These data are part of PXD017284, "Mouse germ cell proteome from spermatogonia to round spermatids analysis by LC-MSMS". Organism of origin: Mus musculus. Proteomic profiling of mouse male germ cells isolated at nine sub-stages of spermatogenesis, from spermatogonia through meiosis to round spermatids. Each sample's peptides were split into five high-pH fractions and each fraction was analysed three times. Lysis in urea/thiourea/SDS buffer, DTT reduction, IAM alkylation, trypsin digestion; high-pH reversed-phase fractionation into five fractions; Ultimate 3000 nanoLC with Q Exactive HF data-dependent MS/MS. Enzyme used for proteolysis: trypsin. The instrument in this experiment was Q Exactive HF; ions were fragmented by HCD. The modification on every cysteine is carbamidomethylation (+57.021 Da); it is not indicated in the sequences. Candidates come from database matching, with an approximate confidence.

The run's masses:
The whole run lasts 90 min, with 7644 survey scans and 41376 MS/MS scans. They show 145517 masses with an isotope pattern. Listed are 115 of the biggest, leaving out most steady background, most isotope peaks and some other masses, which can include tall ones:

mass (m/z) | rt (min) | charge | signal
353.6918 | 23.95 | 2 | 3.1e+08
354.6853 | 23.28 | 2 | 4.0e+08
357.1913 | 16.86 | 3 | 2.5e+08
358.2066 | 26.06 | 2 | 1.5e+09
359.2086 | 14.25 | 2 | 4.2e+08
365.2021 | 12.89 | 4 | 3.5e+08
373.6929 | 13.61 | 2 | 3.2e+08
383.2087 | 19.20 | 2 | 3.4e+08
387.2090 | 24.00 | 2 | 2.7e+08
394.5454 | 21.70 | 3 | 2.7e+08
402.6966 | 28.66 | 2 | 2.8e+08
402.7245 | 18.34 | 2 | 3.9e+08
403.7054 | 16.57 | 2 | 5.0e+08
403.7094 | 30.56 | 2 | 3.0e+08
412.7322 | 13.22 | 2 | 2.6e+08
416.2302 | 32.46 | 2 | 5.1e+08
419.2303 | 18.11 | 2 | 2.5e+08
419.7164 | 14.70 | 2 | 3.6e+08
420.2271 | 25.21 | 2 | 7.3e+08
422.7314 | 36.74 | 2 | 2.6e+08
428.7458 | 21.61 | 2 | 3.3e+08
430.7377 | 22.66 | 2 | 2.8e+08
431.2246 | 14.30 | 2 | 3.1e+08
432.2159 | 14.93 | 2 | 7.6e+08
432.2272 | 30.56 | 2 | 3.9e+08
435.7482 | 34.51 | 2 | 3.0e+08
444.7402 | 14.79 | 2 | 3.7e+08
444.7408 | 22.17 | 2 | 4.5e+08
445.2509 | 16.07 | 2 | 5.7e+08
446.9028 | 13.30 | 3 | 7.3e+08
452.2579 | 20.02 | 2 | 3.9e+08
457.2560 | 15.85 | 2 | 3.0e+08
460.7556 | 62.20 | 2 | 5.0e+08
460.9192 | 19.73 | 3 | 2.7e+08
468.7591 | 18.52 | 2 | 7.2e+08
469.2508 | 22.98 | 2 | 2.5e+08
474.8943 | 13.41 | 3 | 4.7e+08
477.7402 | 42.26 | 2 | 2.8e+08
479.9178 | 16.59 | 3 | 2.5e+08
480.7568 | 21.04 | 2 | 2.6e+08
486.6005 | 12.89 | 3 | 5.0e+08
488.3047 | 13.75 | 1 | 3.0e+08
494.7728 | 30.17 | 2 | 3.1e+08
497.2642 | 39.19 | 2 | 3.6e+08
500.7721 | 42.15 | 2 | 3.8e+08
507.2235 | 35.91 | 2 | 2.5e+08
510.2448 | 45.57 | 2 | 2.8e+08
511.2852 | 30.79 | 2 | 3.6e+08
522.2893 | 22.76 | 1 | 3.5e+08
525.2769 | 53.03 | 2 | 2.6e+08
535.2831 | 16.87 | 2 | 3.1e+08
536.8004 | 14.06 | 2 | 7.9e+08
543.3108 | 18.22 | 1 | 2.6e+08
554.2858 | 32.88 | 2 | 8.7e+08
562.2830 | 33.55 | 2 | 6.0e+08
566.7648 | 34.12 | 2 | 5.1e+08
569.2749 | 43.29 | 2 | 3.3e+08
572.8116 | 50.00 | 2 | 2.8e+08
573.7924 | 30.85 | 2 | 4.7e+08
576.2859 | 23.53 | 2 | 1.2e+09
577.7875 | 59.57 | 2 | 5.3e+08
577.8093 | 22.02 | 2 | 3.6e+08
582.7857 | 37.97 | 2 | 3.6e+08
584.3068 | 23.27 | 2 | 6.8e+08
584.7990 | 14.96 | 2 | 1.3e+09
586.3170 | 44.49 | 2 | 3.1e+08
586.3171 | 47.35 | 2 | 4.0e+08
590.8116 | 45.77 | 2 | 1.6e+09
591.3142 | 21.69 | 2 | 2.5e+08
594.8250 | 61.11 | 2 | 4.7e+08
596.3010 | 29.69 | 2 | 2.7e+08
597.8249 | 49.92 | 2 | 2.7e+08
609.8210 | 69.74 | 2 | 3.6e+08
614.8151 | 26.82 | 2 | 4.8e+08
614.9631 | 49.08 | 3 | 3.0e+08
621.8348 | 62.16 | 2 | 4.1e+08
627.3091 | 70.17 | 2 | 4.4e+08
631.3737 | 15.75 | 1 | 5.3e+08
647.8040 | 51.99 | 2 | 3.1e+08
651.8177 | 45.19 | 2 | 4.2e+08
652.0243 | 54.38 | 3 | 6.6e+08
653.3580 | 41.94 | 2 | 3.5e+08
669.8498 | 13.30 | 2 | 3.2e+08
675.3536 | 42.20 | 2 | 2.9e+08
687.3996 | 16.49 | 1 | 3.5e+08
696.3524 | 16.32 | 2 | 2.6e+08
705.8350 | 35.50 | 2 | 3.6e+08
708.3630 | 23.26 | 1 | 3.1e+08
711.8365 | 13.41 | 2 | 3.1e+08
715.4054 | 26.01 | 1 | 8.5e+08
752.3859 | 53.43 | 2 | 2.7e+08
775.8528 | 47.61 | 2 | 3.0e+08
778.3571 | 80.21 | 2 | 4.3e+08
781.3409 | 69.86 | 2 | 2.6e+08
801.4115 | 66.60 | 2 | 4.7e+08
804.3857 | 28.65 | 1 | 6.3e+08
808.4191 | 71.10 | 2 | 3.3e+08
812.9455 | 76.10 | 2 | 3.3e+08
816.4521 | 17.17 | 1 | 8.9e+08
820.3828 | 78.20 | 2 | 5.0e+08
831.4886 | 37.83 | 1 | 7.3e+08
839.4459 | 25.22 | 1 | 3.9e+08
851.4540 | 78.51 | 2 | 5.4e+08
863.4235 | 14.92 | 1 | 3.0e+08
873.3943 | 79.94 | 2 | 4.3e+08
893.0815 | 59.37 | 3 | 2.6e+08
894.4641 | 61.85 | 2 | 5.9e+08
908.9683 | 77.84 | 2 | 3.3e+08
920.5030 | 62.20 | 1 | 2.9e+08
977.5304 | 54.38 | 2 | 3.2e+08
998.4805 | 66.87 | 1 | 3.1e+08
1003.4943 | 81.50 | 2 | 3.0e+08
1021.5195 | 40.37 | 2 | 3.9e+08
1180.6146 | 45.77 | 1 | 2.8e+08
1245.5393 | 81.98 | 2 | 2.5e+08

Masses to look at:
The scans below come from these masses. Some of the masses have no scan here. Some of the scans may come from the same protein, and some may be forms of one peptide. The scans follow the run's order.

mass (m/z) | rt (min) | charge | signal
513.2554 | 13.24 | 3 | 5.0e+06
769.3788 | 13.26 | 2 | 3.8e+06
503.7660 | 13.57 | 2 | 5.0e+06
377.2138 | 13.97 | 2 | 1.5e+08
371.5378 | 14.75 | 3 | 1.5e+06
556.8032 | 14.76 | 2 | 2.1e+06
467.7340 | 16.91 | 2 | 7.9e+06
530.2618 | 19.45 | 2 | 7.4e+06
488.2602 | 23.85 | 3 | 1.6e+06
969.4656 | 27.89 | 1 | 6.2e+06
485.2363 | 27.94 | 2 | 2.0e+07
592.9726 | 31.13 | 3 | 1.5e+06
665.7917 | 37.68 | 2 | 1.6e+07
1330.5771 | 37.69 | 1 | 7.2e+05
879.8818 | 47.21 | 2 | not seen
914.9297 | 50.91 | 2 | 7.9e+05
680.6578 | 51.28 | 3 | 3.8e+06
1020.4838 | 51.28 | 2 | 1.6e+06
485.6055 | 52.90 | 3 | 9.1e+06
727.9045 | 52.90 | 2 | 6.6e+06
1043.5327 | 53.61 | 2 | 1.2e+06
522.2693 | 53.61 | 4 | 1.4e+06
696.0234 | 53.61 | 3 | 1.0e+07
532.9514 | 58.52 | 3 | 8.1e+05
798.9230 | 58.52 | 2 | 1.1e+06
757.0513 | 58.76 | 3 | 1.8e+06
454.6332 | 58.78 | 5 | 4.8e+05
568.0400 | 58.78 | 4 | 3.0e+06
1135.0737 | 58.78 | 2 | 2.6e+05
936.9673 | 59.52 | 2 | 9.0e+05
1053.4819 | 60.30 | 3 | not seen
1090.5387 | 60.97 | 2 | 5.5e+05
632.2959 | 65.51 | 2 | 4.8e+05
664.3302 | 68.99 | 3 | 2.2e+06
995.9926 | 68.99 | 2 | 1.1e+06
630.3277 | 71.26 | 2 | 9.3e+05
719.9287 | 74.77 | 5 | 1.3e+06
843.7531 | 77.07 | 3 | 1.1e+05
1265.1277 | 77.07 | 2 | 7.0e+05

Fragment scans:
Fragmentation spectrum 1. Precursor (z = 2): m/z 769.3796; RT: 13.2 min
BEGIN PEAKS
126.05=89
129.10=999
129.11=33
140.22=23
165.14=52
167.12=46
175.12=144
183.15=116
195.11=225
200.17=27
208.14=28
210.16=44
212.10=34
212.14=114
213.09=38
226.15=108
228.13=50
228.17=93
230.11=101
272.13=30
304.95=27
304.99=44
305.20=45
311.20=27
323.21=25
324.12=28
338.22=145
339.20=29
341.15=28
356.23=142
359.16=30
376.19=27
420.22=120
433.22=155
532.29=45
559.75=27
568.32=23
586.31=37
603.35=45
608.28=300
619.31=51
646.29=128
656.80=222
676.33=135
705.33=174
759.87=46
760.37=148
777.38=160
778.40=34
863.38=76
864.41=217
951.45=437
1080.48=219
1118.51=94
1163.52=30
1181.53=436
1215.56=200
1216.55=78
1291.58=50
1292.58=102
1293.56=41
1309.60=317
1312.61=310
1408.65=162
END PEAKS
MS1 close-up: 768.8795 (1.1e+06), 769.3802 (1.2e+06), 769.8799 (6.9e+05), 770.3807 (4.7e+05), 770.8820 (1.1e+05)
Peptide call: KPPPPASPGSSDSSAR
Estimated probability: 0.90
Assigned peaks:
* 1312.61 = y14
* 608.28 = y13++
* 656.80 = y14++
* 1215.56 = y13
* 705.33 = y15++
* 760.37 = parent-H2O++
* 175.12 = y1
* 420.22 = y4
* 226.15 = b2
* 1118.51 = y12
* 863.38 = y9
* 305.20 = b3-H2O
* 129.11 = imm. R
* 208.14 = b2-H2O
* 559.75 = y12++
* 323.21 = b3
Probably mixed in: KVQTESSTGSVGSNR, charge 2, m/z 768.88; its peaks: b2 228.17, b3 356.23, y4 433.22, y5 532.29, b5 586.31, y6 619.31, y7 676.33, y8 777.38, y9 864.41, y10 951.45, y11 1080.48, y12 1181.53, y13 1309.60, y14 1408.65

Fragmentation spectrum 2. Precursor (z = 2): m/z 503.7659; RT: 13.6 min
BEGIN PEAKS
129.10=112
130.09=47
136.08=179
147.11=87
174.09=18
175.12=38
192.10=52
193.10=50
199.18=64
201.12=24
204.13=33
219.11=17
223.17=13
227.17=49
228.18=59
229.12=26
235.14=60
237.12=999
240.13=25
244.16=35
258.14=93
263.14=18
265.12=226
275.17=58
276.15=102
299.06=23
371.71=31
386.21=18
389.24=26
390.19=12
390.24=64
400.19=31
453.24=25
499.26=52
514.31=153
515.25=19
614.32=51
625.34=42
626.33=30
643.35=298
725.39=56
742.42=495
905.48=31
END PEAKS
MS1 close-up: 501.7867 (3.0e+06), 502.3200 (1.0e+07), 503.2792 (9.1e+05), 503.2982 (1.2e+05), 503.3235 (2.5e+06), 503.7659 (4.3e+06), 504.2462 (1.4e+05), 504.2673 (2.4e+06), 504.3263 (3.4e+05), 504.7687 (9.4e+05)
Peptide call: TYVENRPK
Estimated probability: 0.99
Assigned peaks:
* 237.12 = a2
* 742.42 = y6
* 643.35 = y5
* 265.12 = b2
* 136.08 = imm. Y
* 514.31 = y4
* 129.10 = y1-H2O
* 147.11 = y1
* 235.14 = internal YV-CO
* 725.39 = y6-NH3
* 499.26 = internal VENR
* 130.09 = y1-NH3
* 625.34 = y5-H2O
* 244.16 = y2
* 400.19 = internal ENR
* 371.71 = y6++
* 905.48 = y7
* 229.12 = internal VE
* 453.24 = y7++
* 201.12 = internal VE-CO
* 263.14 = internal YV

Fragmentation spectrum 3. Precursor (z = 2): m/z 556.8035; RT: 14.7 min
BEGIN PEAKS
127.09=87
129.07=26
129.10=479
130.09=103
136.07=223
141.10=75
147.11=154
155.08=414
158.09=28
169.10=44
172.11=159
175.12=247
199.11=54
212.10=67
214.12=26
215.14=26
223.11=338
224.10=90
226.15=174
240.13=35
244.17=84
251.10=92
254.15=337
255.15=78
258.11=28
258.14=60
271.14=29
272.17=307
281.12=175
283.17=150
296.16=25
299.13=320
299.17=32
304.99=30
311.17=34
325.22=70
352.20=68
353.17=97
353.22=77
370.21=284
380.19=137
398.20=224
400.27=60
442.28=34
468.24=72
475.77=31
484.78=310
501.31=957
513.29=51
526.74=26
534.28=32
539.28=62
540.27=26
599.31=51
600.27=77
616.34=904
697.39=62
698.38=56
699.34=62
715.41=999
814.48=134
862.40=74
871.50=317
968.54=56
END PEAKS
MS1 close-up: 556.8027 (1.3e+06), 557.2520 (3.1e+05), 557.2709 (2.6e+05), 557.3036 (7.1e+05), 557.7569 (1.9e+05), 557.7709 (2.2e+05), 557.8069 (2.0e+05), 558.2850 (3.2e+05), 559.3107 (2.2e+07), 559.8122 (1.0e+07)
Peptide call: SGPGVVN[+0.9840]TKPR
Estimated probability: 0.99
Assigned peaks:
* 715.41 = y6
* 501.31 = y4
* 616.34 = y5
* 155.08 = internal GP
* 254.15 = internal PGV
* 299.13 = b4
* 871.50 = y8
* 484.78 = y9++
* 272.17 = y2
* 370.21 = a5
* 175.12 = y1
* 398.20 = b5
* 281.12 = b4-H2O
* 226.15 = internal KP
* 380.19 = b5-H2O
* 814.48 = y7
* 224.10 = b3-H2O
* 127.09 = internal GP-CO
* 255.15 = y2-NH3
* 353.22 = internal PGVV
* 468.24 = internal PGVVN[+0.9840]
* 212.10 = internal GPG
* 697.39 = y6-H2O
* 400.27 = y3
* 698.38 = y6-NH3
* 968.54 = y9
* 599.31 = y5-NH3
* 513.29 = y10++
* 311.17 = internal GPGV
* 475.77 = y9-H2O++
* 271.14 = a4
* 158.09 = y1-NH3
* 214.12 = a3

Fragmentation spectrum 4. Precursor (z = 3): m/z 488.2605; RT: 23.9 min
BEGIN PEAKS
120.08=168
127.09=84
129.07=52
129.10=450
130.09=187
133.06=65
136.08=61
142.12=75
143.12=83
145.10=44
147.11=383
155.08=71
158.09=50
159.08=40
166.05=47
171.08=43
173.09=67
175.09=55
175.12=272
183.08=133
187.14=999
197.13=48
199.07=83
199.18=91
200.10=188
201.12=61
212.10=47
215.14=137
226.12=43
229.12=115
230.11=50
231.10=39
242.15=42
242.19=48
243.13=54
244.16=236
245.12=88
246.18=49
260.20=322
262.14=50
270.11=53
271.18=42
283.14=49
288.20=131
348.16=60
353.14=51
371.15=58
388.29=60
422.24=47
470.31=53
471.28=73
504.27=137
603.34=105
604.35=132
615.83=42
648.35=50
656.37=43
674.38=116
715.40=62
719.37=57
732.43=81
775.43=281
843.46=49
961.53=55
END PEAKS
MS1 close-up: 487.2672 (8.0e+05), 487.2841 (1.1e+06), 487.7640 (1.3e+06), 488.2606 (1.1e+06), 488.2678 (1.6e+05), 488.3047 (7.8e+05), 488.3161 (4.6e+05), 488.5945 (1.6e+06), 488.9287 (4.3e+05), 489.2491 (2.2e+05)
Peptide call: TIESATQQTDKLK
Estimated probability: 0.99
Assigned peaks:
* 187.14 = a2
* 129.10 = y1-H2O
* 147.11 = y1
* 260.20 = y2
* 130.09 = y1-NH3
* 215.14 = b2
* 732.43 = y6
* 715.40 = y6-NH3
* 388.29 = y3
* 961.53 = y8
* 843.46 = y7-NH3
* 197.13 = b2-H2O
* 242.19 = y2-H2O
* 615.83 = y11-H2O++

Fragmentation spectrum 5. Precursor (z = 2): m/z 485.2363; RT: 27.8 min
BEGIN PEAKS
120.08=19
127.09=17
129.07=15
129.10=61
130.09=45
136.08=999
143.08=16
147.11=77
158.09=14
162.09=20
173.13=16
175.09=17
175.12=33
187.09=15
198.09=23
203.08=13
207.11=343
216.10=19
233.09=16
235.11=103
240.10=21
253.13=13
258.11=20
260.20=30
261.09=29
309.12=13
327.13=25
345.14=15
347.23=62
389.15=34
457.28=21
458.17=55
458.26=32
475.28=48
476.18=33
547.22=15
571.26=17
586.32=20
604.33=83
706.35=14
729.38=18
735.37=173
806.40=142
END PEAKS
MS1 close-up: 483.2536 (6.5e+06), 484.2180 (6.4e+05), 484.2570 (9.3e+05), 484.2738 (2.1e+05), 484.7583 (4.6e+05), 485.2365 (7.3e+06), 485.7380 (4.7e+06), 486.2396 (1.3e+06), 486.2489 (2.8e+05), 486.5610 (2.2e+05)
Peptide call: YAMEQSIK
Estimated probability: 0.99
Assigned peaks:
* 136.08 = imm. Y
* 207.11 = a2
* 735.37 = y6
* 806.40 = y7
* 235.11 = b2
* 604.33 = y5
* 147.11 = y1
* 347.23 = y3
* 129.10 = y1-H2O
* 475.28 = y4
* 130.09 = y1-NH3
* 389.15 = internal MEQ
* 476.18 = internal MEQS
* 458.26 = y4-NH3
* 260.20 = y2
* 261.09 = internal ME
* 327.13 = internal EQS-H2O
* 198.09 = internal QS-H2O
* 457.28 = y4-H2O
* 240.10 = internal EQ-H2O
* 258.11 = internal EQ
* 586.32 = y5-H2O
* 216.10 = internal QS
* 175.09 = internal AM-CO
* 233.09 = internal ME-CO
* 345.14 = internal EQS
* 203.08 = internal AM

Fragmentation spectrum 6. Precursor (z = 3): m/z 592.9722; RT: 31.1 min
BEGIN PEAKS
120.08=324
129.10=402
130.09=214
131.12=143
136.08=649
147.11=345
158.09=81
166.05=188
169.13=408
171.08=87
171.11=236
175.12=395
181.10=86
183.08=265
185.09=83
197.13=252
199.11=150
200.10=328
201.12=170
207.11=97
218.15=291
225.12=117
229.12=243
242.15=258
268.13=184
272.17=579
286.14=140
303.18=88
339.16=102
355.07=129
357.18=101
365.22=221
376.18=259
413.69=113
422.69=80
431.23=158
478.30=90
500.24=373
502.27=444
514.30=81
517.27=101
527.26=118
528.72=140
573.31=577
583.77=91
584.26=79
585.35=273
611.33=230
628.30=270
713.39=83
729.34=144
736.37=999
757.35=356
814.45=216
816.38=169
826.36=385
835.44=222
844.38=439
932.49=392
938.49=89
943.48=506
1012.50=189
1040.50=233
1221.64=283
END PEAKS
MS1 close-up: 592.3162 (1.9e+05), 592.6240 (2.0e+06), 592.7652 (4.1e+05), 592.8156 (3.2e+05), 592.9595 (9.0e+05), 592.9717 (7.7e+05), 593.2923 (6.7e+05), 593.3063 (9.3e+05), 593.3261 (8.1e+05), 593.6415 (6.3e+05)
Peptide call: AQPTSAPSVESHPVLEK
Estimated probability: 0.80
Assigned peaks:
* 129.10 = y1-H2O
* 147.11 = y1
* 200.10 = b2
* 1221.64 = y11
* 585.35 = y5
* 183.08 = b2-NH3
* 611.33 = y11++
* 130.09 = y1-NH3
* 938.49 = y8

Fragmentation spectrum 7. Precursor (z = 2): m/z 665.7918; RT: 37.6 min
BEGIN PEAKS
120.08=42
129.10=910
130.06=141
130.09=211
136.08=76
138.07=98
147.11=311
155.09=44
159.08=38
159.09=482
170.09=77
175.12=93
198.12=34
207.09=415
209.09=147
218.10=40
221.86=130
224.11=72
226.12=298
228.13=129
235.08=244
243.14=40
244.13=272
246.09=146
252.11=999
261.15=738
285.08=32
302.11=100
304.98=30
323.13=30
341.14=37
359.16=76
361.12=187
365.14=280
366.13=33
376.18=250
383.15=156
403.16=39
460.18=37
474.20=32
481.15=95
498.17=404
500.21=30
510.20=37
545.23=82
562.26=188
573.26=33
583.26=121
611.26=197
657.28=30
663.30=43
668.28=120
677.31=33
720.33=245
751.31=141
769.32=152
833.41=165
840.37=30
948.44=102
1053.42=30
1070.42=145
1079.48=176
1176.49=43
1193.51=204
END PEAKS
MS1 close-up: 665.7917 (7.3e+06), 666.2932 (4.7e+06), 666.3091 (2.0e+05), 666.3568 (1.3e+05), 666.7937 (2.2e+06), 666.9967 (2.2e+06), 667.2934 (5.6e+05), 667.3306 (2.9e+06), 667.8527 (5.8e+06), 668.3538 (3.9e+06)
Peptide call: HNMDIGTWDNK
Estimated probability: 0.99
Assigned peaks:
* 252.11 = b2
* 129.10 = y1-H2O
* 261.15 = y2
* 159.09 = imm. W
* 498.17 = b4
* 147.11 = y1
* 365.14 = b3-H2O
* 244.13 = y2-NH3
* 376.18 = y3
* 720.33 = y6
* 235.08 = b2-NH3
* 130.09 = y1-NH3
* 1193.51 = y10
* 611.26 = b5
* 562.26 = y4
* 361.12 = internal NMD
* 1079.48 = y9
* 833.41 = y7
* 383.15 = b3
* 769.32 = b7
* 246.09 = internal NM
* 1070.42 = b9
* 751.31 = b7-H2O
* 583.26 = a5
* 668.28 = b6
* 948.44 = y8
* 302.11 = internal WD
* 481.15 = b4-NH3
* 545.23 = y4-NH3
* 359.16 = y3-NH3
* 224.11 = a2
* 663.30 = y5
* 1176.49 = y10-NH3
* 243.14 = y2-H2O
* 218.10 = internal NM-CO
* 403.16 = internal TWD
* 159.08 = internal GT
* 460.18 = internal GTWD
* 474.20 = internal NMDI
* 657.28 = parent-NH3++

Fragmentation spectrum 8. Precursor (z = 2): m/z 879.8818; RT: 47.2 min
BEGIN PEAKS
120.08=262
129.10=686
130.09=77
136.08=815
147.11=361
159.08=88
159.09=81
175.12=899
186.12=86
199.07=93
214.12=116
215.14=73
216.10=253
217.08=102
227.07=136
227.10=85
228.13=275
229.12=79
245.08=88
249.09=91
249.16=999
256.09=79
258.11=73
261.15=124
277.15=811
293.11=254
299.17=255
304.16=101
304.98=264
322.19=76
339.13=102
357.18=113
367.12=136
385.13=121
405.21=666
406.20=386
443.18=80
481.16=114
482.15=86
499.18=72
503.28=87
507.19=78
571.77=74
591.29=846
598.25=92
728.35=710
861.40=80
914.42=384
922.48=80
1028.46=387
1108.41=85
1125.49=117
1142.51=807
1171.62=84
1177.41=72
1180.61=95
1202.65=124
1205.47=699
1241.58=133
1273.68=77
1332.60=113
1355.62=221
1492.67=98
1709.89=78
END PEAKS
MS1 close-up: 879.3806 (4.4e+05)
Peptide call: EDGTNVNNWHWTER via the M+1 peak
Estimated probability: 0.99
Assigned peaks:
* 175.12 = y1
* 591.29 = y4
* 1142.51 = y8
* 728.35 = y5
* 405.21 = y3
* 1028.46 = y7
* 914.42 = y6
* 1355.62 = y10
* 227.07 = b2-H2O
* 1241.58 = y9
* 385.13 = b4-H2O
* 1125.49 = y8-NH3
* 217.08 = a2
* 304.16 = y2
* 598.25 = b6-H2O
* 245.08 = b2
* 159.09 = imm. W
* 571.77 = y8++
* 499.18 = b5-H2O

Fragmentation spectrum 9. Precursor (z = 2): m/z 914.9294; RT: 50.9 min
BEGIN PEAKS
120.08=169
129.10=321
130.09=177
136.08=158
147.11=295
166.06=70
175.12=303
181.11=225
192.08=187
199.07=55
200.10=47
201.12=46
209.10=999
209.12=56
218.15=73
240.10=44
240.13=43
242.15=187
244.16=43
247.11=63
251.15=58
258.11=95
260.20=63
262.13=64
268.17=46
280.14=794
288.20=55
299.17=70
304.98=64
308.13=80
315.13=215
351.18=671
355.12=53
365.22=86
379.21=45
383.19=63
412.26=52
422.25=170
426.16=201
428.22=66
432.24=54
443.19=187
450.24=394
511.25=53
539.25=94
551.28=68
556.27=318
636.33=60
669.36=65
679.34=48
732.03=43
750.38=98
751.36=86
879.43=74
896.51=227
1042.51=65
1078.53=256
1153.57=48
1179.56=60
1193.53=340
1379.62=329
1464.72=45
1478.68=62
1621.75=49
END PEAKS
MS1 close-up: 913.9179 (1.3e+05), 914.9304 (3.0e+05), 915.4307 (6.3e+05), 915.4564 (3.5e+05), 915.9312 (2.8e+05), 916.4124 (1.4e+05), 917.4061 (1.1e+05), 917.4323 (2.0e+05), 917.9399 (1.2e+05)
Peptide call: AHAAVWN[+0.9840]AQEAQADFAK
Estimated probability: 0.95
Assigned peaks:
* 209.10 = b2
* 280.14 = b3
* 351.18 = b4
* 450.24 = b5
* 1193.53 = y11
* 1379.62 = y12
* 129.10 = y1-H2O
* 147.11 = y1
* 1078.53 = y10
* 181.11 = a2
* 315.13 = internal N[+0.9840]AQ
* 242.15 = internal AAV
* 130.09 = y1-NH3
* 422.25 = a5
* 120.08 = imm. F
* 750.38 = y7
* 258.11 = internal QE
* 751.36 = b7
* 365.22 = y3
* 879.43 = y8
* 218.15 = y2
* 551.28 = y5
* 262.13 = b3-H2O
* 1478.68 = y13
* 636.33 = b6
* 432.24 = b5-H2O
* 679.34 = y6
* 200.10 = internal AQ
* 201.12 = y2-NH3
* 379.21 = internal HAAV
* 240.10 = internal QE-H2O

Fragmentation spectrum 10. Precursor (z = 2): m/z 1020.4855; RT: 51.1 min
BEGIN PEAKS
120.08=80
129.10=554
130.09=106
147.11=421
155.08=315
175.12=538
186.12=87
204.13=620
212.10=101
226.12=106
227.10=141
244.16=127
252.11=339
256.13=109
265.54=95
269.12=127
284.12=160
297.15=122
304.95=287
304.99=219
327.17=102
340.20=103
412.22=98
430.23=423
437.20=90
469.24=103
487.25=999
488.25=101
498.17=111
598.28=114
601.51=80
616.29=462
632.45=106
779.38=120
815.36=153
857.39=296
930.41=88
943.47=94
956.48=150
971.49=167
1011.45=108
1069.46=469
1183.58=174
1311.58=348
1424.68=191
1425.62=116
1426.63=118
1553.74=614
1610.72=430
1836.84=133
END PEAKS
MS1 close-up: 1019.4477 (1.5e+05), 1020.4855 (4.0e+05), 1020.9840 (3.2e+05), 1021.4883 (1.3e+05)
Peptide call: GPNVDMSRPDIEIEGPEGK
Estimated probability: 0.99
Assigned peaks:
* 487.25 = y5
* 204.13 = y2
* 1553.74 = b14
* 129.10 = y1-H2O
* 1069.46 = b10
* 616.29 = y6
* 1610.72 = b15
* 430.23 = y4
* 147.11 = y1
* 1311.58 = b12
* 155.08 = b2
* 857.39 = b8
* 1424.68 = b13
* 1183.58 = y11
* 971.49 = y9
* 284.12 = internal EGP
* 227.10 = internal PE
* 1836.84 = b17
* 269.12 = b3
* 779.38 = y14++
* 598.28 = y6-H2O
* 130.09 = y1-NH3
* 469.24 = y5-H2O
* 212.10 = internal PN
* 412.22 = y4-H2O
* 186.12 = y2-H2O

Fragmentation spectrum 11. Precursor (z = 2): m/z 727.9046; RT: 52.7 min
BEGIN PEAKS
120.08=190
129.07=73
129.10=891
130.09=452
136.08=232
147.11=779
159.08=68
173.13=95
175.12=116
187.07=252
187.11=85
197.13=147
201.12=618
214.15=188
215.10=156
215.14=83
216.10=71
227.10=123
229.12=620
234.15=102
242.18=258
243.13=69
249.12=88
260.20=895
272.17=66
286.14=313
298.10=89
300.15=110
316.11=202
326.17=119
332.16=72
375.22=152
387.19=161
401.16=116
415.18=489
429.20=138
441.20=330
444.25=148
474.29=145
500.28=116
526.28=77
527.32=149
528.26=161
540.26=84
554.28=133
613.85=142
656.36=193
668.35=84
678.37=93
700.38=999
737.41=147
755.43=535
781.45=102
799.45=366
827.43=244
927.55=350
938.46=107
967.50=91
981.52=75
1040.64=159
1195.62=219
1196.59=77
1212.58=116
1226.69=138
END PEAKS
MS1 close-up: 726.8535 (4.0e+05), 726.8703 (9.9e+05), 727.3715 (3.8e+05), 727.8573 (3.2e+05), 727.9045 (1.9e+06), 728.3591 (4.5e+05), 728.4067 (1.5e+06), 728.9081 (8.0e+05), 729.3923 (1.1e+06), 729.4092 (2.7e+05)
Peptide call: VEGEIKVPEVDIK
Estimated probability: 0.99
Assigned peaks:
* 700.38 = y6
* 260.20 = y2
* 129.10 = y1-H2O
* 147.11 = y1
* 229.12 = b2
* 201.12 = a2
* 755.43 = b7
* 415.18 = b4
* 130.09 = y1-NH3
* 799.45 = y7
* 927.55 = y8
* 441.20 = internal PEVD
* 286.14 = b3
* 242.18 = y2-H2O
* 187.07 = internal EG
* 1195.62 = b11
* 316.11 = internal EGE
* 656.36 = b6
* 387.19 = a4
* 528.26 = b5
* 1040.64 = y9
* 215.10 = internal VD
* 375.22 = y3
* 737.41 = b7-H2O
* 197.13 = internal VP
* 474.29 = y4
* 613.85 = y11++
* 1226.69 = y11
* 429.20 = internal EGEI
* 554.28 = internal PEVDI
* 227.10 = internal PE
* 326.17 = internal VPE
* 300.15 = internal GEI
* 781.45 = y7-H2O
* 678.37 = y12++
* 298.10 = internal EGE-H2O
* 187.11 = internal VD-CO
* 215.14 = internal EI-CO
* 981.52 = b9
* 243.13 = internal EI
* 159.08 = internal EG-CO

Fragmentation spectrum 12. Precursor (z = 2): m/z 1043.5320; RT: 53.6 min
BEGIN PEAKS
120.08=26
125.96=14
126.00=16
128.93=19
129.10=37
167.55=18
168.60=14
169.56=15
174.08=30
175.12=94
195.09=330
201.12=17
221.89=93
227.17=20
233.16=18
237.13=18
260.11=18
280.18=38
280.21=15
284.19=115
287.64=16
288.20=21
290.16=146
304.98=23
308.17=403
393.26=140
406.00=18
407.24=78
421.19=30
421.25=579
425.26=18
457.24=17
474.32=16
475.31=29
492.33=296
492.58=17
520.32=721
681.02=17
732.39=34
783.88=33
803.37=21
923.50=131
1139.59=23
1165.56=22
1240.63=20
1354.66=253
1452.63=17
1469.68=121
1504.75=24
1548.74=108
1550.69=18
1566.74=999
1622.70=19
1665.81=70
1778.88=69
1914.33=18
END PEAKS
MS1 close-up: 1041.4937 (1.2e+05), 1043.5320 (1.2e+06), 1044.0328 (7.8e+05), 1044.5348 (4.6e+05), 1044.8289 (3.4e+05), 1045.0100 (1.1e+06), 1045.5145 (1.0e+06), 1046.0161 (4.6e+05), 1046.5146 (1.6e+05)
Peptide call: HGLLVPN[+0.9840]NTTDQELQHIR
Estimated probability: 0.99
Assigned peaks:
* 1566.74 = y13
* 520.32 = b5
* 421.25 = b4
* 308.17 = b3
* 195.09 = b2
* 492.33 = a5
* 1354.66 = y11
* 290.16 = b3-H2O
* 393.26 = a4
* 923.50 = y7
* 1469.68 = y12
* 284.19 = internal GLL
* 1548.74 = y13-H2O
* 175.12 = y1
* 1665.81 = y14
* 1778.88 = y15
* 280.18 = a3
* 732.39 = b7
* 783.88 = y13++
* 1139.59 = y9
* 288.20 = y2
* 227.17 = internal LL
* 1240.63 = y10
* 425.26 = y3

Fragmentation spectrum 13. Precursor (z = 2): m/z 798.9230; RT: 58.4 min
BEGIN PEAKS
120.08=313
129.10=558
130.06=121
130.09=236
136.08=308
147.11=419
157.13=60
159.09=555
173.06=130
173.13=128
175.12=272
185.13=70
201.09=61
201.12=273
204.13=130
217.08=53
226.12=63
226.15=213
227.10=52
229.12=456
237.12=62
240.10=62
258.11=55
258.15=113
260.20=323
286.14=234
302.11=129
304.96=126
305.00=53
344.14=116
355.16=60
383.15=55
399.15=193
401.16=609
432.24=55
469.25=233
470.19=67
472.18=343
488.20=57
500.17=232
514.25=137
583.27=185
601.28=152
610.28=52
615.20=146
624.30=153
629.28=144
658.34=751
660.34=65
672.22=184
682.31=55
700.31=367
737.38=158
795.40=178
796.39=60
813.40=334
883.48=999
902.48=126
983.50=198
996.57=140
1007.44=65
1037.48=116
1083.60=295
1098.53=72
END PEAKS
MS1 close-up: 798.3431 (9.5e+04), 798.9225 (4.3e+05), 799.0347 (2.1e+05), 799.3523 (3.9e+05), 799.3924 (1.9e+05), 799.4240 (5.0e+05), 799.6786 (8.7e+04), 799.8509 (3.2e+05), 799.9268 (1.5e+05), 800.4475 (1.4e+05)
Peptide call: GDLDISIPKPEGDLK
Estimated probability: 0.99
Assigned peaks:
* 883.48 = y8
* 658.34 = y6
* 401.16 = b4
* 129.10 = y1-H2O
* 147.11 = y1
* 260.20 = y2
* 1083.60 = y10
* 130.09 = y1-NH3
* 286.14 = b3
* 399.15 = internal PEGD
* 583.27 = b6-H2O
* 624.30 = internal PKPEGD
* 601.28 = b6
* 996.57 = y9
* 514.25 = b5
* 173.06 = b2
* 344.14 = internal DLD
* 258.15 = a3
* 432.24 = y4
* 383.15 = b4-H2O

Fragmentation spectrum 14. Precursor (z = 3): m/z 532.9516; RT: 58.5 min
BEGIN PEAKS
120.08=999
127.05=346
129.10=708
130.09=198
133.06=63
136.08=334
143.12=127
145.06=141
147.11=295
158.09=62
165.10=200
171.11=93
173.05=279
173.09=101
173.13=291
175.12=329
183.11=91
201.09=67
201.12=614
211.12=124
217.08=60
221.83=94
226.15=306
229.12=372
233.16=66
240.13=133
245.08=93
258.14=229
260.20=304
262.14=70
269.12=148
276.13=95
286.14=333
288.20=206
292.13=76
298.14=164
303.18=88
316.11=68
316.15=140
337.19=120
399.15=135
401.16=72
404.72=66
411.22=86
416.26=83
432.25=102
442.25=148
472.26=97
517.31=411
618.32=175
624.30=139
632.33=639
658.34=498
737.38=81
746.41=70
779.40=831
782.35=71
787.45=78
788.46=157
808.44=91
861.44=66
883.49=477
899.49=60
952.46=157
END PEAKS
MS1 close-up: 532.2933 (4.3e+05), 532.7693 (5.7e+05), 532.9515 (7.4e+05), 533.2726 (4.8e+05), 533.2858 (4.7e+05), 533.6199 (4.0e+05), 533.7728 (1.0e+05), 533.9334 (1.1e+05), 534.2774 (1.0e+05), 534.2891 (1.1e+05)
Same neutral mass as scan 13, at another charge and at about the same time. Recurring here: scan 13's b2, b3, b4, y1, y2, y6 and y8.
Peptide call: GDLDISIPKPEGDLK
Estimated probability: 0.99
Assigned peaks:
* 129.10 = y1-H2O
* 658.34 = y6
* 883.49 = y8
* 286.14 = b3
* 260.20 = y2
* 147.11 = y1
* 173.05 = b2
* 258.14 = a3
* 130.09 = y1-NH3
* 298.14 = internal DIS-H2O
* 442.25 = y8++
* 145.06 = a2
* 316.15 = internal DIS
* 624.30 = internal PKPEGD
* 399.15 = internal PEGD
* 401.16 = b4

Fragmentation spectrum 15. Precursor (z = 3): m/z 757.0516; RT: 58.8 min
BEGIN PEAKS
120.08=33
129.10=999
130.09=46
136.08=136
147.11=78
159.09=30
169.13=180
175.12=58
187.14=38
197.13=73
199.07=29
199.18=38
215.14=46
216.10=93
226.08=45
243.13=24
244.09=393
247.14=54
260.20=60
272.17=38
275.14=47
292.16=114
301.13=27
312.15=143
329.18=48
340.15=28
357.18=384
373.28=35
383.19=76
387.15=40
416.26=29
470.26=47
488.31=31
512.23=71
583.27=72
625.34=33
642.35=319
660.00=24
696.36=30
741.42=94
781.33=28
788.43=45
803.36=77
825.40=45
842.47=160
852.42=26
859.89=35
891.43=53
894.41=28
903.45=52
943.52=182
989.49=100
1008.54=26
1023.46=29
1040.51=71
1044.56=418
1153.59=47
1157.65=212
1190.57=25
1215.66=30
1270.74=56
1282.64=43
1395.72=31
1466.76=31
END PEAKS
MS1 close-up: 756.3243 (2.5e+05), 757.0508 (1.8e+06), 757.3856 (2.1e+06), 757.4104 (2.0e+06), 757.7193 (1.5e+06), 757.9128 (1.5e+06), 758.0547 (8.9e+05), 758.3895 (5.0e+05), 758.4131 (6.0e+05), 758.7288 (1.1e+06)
Peptide call: YKPVDAEALELHDYHDIIK
Estimated probability: 0.99
Assigned peaks:
* 129.10 = y1-H2O
* 136.08 = imm. Y
* 292.16 = b2
* 989.49 = y17++
* 147.11 = y1
* 1040.51 = y8
* 260.20 = y2
* 891.43 = b15++
* 903.45 = y7
* 275.14 = b2-NH3
* 1153.59 = y9
* 130.09 = y1-NH3
* 825.40 = y14-NH3++
* 788.43 = y6
* 1282.64 = y10
* 187.14 = y3++
* 373.28 = y3
* 488.31 = y4
* 1466.76 = y12
* 1395.72 = y11
* 660.00 = y17+++

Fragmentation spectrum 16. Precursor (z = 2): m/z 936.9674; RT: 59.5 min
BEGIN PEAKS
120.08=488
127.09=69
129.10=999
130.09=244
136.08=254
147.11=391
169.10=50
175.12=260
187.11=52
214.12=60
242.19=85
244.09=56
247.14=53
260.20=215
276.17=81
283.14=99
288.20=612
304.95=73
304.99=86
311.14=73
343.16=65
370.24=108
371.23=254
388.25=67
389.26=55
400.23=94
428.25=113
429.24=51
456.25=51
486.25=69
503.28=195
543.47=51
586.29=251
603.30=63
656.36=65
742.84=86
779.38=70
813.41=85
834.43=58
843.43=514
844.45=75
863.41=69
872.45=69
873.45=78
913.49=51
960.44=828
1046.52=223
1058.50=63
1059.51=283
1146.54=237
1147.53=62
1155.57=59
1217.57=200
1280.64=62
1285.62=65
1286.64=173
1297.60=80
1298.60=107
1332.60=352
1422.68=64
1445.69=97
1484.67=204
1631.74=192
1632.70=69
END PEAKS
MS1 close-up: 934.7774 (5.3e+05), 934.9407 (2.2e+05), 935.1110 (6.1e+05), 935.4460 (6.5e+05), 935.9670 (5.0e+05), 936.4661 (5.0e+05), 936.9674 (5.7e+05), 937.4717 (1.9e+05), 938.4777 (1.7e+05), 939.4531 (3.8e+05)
Peptide call: LKGEIDASVPEMEADLR
Estimated probability: 0.99
Assigned peaks:
* 960.44 = y8
* 288.20 = y2
* 1332.60 = y12
* 1059.51 = y9
* 175.12 = y1
* 586.29 = y5-NH3
* 1146.54 = y10
* 1217.57 = y11
* 1631.74 = y15
* 428.25 = b4
* 1445.69 = y13
* 242.19 = b2
* 656.36 = b6
* 603.30 = y5
* 913.49 = b9
* 456.25 = y4-H2O

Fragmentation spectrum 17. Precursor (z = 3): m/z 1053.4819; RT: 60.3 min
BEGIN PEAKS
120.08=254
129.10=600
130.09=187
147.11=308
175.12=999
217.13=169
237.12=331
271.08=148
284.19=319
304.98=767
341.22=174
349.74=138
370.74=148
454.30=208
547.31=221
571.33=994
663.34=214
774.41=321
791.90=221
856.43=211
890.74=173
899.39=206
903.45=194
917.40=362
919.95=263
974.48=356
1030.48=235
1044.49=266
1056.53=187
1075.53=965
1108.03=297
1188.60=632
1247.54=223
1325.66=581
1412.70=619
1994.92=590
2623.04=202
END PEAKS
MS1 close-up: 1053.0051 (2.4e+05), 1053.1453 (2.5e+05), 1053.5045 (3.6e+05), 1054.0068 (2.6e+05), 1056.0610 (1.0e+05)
Peptide call: no peptide assigned

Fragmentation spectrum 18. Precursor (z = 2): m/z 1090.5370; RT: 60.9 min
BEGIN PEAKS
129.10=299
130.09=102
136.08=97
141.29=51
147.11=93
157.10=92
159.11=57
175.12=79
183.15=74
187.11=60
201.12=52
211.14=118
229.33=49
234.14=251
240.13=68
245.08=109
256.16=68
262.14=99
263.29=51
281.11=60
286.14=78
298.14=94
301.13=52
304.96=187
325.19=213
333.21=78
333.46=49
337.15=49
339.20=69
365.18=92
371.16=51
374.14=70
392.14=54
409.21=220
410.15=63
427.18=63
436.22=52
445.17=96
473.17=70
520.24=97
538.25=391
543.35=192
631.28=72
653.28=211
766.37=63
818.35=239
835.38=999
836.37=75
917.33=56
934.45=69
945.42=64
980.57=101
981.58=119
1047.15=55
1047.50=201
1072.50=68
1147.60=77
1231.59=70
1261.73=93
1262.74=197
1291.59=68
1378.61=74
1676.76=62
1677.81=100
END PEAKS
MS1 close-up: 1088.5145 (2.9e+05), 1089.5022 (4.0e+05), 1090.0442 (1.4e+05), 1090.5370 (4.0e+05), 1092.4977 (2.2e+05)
Peptide call: MPDEPM[+15.9949]EAPALPAPTAPIVSK via the M+2 peak
Estimated probability: 0.80
Assigned peaks:
* 129.10 = y1-H2O
* 234.14 = y2
* 1262.74 = y13 isotope
* 543.35 = y5
* 981.58 = y10 isotope
* 130.09 = y1-NH3
* 980.57 = y10
* 445.17 = a4
* 147.11 = y1
* 1261.73 = y13
* 333.21 = y3
* 473.17 = b4
* 917.33 = b8

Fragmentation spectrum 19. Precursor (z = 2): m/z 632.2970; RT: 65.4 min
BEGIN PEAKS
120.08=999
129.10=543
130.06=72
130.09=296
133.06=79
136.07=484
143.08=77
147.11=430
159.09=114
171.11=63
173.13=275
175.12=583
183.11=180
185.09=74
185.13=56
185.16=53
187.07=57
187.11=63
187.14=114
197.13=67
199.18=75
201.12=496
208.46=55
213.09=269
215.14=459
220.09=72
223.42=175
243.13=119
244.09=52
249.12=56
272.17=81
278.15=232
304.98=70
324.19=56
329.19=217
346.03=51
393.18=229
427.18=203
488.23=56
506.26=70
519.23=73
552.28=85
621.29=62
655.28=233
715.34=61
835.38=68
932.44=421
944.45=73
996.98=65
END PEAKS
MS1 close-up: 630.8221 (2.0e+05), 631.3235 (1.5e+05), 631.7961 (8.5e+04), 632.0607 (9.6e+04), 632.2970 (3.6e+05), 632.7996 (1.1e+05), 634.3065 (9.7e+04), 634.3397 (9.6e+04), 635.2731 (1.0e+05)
Peptide call: ISMPDVDLN[+0.9840]MK
Estimated probability: 0.99
Assigned peaks:
* 129.10 = y1-H2O
* 201.12 = b2
* 147.11 = y1
* 932.44 = y8
* 130.09 = y1-NH3
* 173.13 = a2
* 278.15 = y2
* 393.18 = y3
* 427.18 = internal PDVD
* 183.11 = b2-H2O
* 506.26 = y4
* 835.38 = y7
* 621.29 = y5

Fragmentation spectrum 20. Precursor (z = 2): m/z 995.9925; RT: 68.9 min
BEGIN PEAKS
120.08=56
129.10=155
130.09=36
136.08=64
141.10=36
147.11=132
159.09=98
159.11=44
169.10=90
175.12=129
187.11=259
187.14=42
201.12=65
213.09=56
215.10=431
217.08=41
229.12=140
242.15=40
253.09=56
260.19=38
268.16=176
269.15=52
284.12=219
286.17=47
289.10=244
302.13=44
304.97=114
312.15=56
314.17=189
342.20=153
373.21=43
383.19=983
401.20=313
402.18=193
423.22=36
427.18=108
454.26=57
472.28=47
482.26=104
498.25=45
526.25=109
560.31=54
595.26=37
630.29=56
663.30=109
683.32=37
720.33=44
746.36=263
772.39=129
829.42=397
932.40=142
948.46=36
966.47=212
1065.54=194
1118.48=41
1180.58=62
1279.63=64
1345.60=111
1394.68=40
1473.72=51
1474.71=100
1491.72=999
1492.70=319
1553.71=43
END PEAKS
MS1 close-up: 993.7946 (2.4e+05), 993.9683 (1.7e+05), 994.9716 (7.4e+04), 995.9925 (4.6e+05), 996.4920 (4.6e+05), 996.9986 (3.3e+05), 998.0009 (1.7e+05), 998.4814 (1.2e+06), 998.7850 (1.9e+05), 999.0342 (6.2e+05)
Peptide call: VDVSVPDVDVHGPDWNLK
Estimated probability: 0.99
Assigned peaks:
* 1491.72 = y13
* 383.19 = b4-H2O
* 215.10 = b2
* 829.42 = y7
* 401.20 = b4
* 746.36 = y13++
* 187.11 = a2
* 284.12 = internal DVS-H2O
* 966.47 = y8
* 1065.54 = y9
* 314.17 = b3
* 129.10 = y1-H2O
* 147.11 = y1
* 772.39 = y6
* 526.25 = internal PDVDV
* 663.30 = internal PDVDVH
* 427.18 = internal PDVD
* 482.26 = b5-H2O
* 1474.71 = y13-NH3
* 159.09 = imm. W
* 1279.63 = y11
* 1180.58 = y10
* 213.09 = internal PD
* 312.15 = internal VPD
* 560.31 = y4
* 1473.72 = y13-H2O
* 286.17 = a3
* 302.13 = internal DVS
* 373.21 = a4
* 1394.68 = y12
* 260.19 = y2
* 130.09 = y1-NH3
* 948.46 = y8-H2O

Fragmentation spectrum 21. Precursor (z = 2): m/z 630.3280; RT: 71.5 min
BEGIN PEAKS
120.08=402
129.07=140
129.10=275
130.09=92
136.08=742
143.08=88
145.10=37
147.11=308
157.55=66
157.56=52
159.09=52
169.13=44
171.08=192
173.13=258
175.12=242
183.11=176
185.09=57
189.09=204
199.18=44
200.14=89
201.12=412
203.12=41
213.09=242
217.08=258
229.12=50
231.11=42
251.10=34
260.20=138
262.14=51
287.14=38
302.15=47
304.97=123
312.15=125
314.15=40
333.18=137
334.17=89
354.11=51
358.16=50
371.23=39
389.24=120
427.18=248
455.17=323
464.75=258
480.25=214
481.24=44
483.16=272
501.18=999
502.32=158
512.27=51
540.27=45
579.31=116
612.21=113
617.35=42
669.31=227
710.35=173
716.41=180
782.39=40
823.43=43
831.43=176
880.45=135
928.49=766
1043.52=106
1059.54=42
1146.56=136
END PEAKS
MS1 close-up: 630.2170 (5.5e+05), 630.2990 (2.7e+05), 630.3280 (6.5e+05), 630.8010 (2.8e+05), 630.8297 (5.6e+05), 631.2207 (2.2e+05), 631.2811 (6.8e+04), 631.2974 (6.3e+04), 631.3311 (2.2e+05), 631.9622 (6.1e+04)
Peptide call: ISMPDVDLELK
Estimated probability: 0.99
Assigned peaks:
* 928.49 = y8
* 201.12 = b2
* 147.11 = y1
* 129.10 = y1-H2O
* 464.75 = y8++
* 173.13 = a2
* 427.18 = internal PDVD
* 669.31 = internal PDVDLE
* 716.41 = y6
* 183.11 = b2-H2O
* 831.43 = y7
* 502.32 = y4
* 260.20 = y2
* 1146.56 = y10
* 312.15 = internal PDV
* 389.24 = y3
* 130.09 = y1-NH3
* 358.16 = internal DLE
* 540.27 = internal PDVDL
* 1059.54 = y9
* 617.35 = y5
* 314.15 = b3-H2O
* 371.23 = y3-H2O
Probably mixed in: TDYGLMVFADK, charge 2, m/z 630.30; its peaks: b2 217.08, y2 262.14, y3 333.18, y4 480.25, y5 579.31, y6 710.35, y7 823.43, y9 1043.52

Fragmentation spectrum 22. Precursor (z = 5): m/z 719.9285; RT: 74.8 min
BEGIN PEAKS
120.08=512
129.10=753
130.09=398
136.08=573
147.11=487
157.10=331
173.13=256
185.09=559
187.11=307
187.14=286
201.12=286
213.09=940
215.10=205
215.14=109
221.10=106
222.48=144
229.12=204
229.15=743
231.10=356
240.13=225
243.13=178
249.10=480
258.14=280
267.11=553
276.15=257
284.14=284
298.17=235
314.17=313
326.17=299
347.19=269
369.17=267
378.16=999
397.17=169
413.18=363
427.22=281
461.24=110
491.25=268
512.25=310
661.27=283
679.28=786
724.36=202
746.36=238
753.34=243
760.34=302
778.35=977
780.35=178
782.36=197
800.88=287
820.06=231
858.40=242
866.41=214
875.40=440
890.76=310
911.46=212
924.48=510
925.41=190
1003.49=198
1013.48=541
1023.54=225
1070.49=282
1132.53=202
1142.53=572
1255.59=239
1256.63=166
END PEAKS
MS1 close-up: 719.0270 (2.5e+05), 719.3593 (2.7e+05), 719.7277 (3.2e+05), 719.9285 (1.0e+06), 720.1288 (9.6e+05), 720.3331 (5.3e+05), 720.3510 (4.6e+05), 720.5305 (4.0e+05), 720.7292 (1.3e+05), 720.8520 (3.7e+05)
Peptide call: EHPWEVM[+15.9949]PDLYFYRDPEEIEKEEQAAAEK via the M+1 peak
Estimated probability: 0.40
Assigned peaks:
* 778.35 = b6
* 679.28 = b5
* 129.10 = y1-H2O
* 136.08 = imm. Y
* 267.11 = b2
* 120.08 = imm. F
* 147.11 = y1
* 249.10 = b2-H2O
* 875.40 = y8
* 130.09 = y1-NH3
* 413.18 = internal PWE
* 512.25 = internal PWEV
* 890.76 = y22+++
* 760.34 = b6-H2O
* 326.17 = internal PDL
* 800.88 = y14++
* 661.27 = b5-H2O
* 258.14 = y2-H2O
* 347.19 = y3
* 276.15 = y2
* 858.40 = y15++
* 746.36 = y7
* 820.06 = y20+++
* 1132.53 = y10
* 1003.49 = y9
* 782.36 = y19+++

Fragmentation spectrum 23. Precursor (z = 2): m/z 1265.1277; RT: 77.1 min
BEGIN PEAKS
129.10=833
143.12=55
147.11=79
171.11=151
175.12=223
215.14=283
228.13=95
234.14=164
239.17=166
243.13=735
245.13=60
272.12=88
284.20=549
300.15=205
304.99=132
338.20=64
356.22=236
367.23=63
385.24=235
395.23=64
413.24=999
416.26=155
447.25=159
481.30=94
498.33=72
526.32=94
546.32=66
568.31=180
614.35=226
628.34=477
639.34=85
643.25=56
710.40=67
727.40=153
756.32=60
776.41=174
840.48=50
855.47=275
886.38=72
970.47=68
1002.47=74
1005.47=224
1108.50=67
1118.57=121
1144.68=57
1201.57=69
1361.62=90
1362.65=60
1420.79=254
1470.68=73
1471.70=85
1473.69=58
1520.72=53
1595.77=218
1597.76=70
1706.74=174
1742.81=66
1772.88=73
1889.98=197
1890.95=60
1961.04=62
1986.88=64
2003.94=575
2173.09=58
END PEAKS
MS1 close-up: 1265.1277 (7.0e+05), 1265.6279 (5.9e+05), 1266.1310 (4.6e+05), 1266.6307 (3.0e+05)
Peptide call: GLIEIPSLSEENEINDTEVNVSK
Estimated probability: 0.99
Assigned peaks:
* 413.24 = b4
* 129.10 = y1-H2O
* 2003.94 = y18
* 284.20 = b3
* 356.22 = internal LIE
* 385.24 = a4
* 1005.47 = y9
* 776.41 = y7
* 1706.74 = y15
* 234.14 = y2
* 447.25 = y4
* 171.11 = b2
* 1118.57 = y10
* 526.32 = b5
* 147.11 = y1
* 1002.47 = y18++
* 498.33 = a5
* 710.40 = b7
* 546.32 = y5
* 338.20 = internal LIE-H2O
* 395.23 = b4-H2O
* 1986.88 = y18-NH3
* 143.12 = a2

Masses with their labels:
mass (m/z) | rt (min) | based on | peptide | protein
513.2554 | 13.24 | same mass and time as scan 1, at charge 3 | KPPPPASPGSSDSSAR | Map1s
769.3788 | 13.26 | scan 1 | KPPPPASPGSSDSSAR | Map1s
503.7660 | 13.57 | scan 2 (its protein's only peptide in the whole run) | TYVENRPK | Mapk8 (rests on one peptide)
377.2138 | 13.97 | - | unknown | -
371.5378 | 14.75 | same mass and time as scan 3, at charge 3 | SGPGVVN[+0.9840]TKPR | Map1s
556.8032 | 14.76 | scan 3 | SGPGVVN[+0.9840]TKPR | Map1s
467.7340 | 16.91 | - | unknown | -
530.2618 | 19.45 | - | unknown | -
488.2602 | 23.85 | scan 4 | TIESATQQTDKLK | Srp72
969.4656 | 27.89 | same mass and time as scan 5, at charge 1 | YAMEQSIK | Puf60
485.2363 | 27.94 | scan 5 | YAMEQSIK | Puf60
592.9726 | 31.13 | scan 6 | AQPTSAPSVESHPVLEK (uncertain) | Ythdf1, if the peptide is right
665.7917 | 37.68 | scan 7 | HNMDIGTWDNK | Ythdf1 (or a close relative)
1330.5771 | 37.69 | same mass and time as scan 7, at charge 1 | HNMDIGTWDNK | Ythdf1 (or a close relative)
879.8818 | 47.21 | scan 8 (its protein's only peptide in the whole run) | EDGTNVNNWHWTER via the M+1 peak | Ahsa2 (rests on one peptide)
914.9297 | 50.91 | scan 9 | AHAAVWN[+0.9840]AQEAQADFAK | Aip
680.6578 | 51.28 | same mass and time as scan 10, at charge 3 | GPNVDMSRPDIEIEGPEGK | Ahnak
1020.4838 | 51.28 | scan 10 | GPNVDMSRPDIEIEGPEGK | Ahnak
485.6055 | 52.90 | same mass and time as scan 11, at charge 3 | VEGEIKVPEVDIK | Ahnak
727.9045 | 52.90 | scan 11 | VEGEIKVPEVDIK | Ahnak
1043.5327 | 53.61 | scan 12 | HGLLVPN[+0.9840]NTTDQELQHIR | Eif6
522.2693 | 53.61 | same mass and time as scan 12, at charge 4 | HGLLVPN[+0.9840]NTTDQELQHIR | Eif6
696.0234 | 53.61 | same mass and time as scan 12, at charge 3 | HGLLVPN[+0.9840]NTTDQELQHIR | Eif6
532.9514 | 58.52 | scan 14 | GDLDISIPKPEGDLK | Ahnak
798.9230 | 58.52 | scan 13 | GDLDISIPKPEGDLK | Ahnak
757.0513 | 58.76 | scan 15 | YKPVDAEALELHDYHDIIK | Brd3
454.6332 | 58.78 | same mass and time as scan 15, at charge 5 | YKPVDAEALELHDYHDIIK | Brd3
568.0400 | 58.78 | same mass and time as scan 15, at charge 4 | YKPVDAEALELHDYHDIIK | Brd3
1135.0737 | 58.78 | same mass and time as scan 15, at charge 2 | YKPVDAEALELHDYHDIIK | Brd3
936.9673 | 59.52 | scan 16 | LKGEIDASVPEMEADLR | Ahnak
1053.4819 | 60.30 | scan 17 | unknown | -
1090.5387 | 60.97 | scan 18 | MPDEPM[+15.9949]EAPALPAPTAPIVSK via the M+2 peak (uncertain) | Brd3, if the peptide is right
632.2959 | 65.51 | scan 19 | ISMPDVDLN[+0.9840]MK | Ahnak
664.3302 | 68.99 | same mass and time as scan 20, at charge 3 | VDVSVPDVDVHGPDWNLK | Ahnak
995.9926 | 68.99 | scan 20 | VDVSVPDVDVHGPDWNLK | Ahnak
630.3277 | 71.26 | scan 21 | ISMPDVDLELK | Ahnak
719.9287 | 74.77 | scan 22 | EHPWEVM[+15.9949]PDLYFYRDPEEIEKEEQAAAEK via the M+1 peak (only a guess) | Rpsa, if the peptide is right
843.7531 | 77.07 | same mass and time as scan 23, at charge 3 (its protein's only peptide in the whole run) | GLIEIPSLSEENEINDTEVNVSK | Ahsa2 (rests on one peptide)
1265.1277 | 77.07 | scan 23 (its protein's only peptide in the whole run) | GLIEIPSLSEENEINDTEVNVSK | Ahsa2 (rests on one peptide)

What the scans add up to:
- Scans 1 and 3: 2 peptides of Microtubule-associated protein 1S (Map1s, Q8C052). These scans cover residues 520-530 and 678-693 of its 973 residues.
- Scans 8 and 23: 2 peptides of Activator of 90 kDa heat shock protein ATPase homolog 2 (Ahsa2, Q8N9S3). These scans cover residues 17-30 and 102-124 of its 331 residues.
- Scans 10, 11, 13, 14, 16, 19, 20 and 21: 7 peptides of AHNAK nucleoprotein (Ahnak, E9Q616). These scans cover residues 979-996, 1194-1204, 1907-1923, 2401-2419, 2590-2602, 4313-4327 and 4627-4637 of its 5656 residues.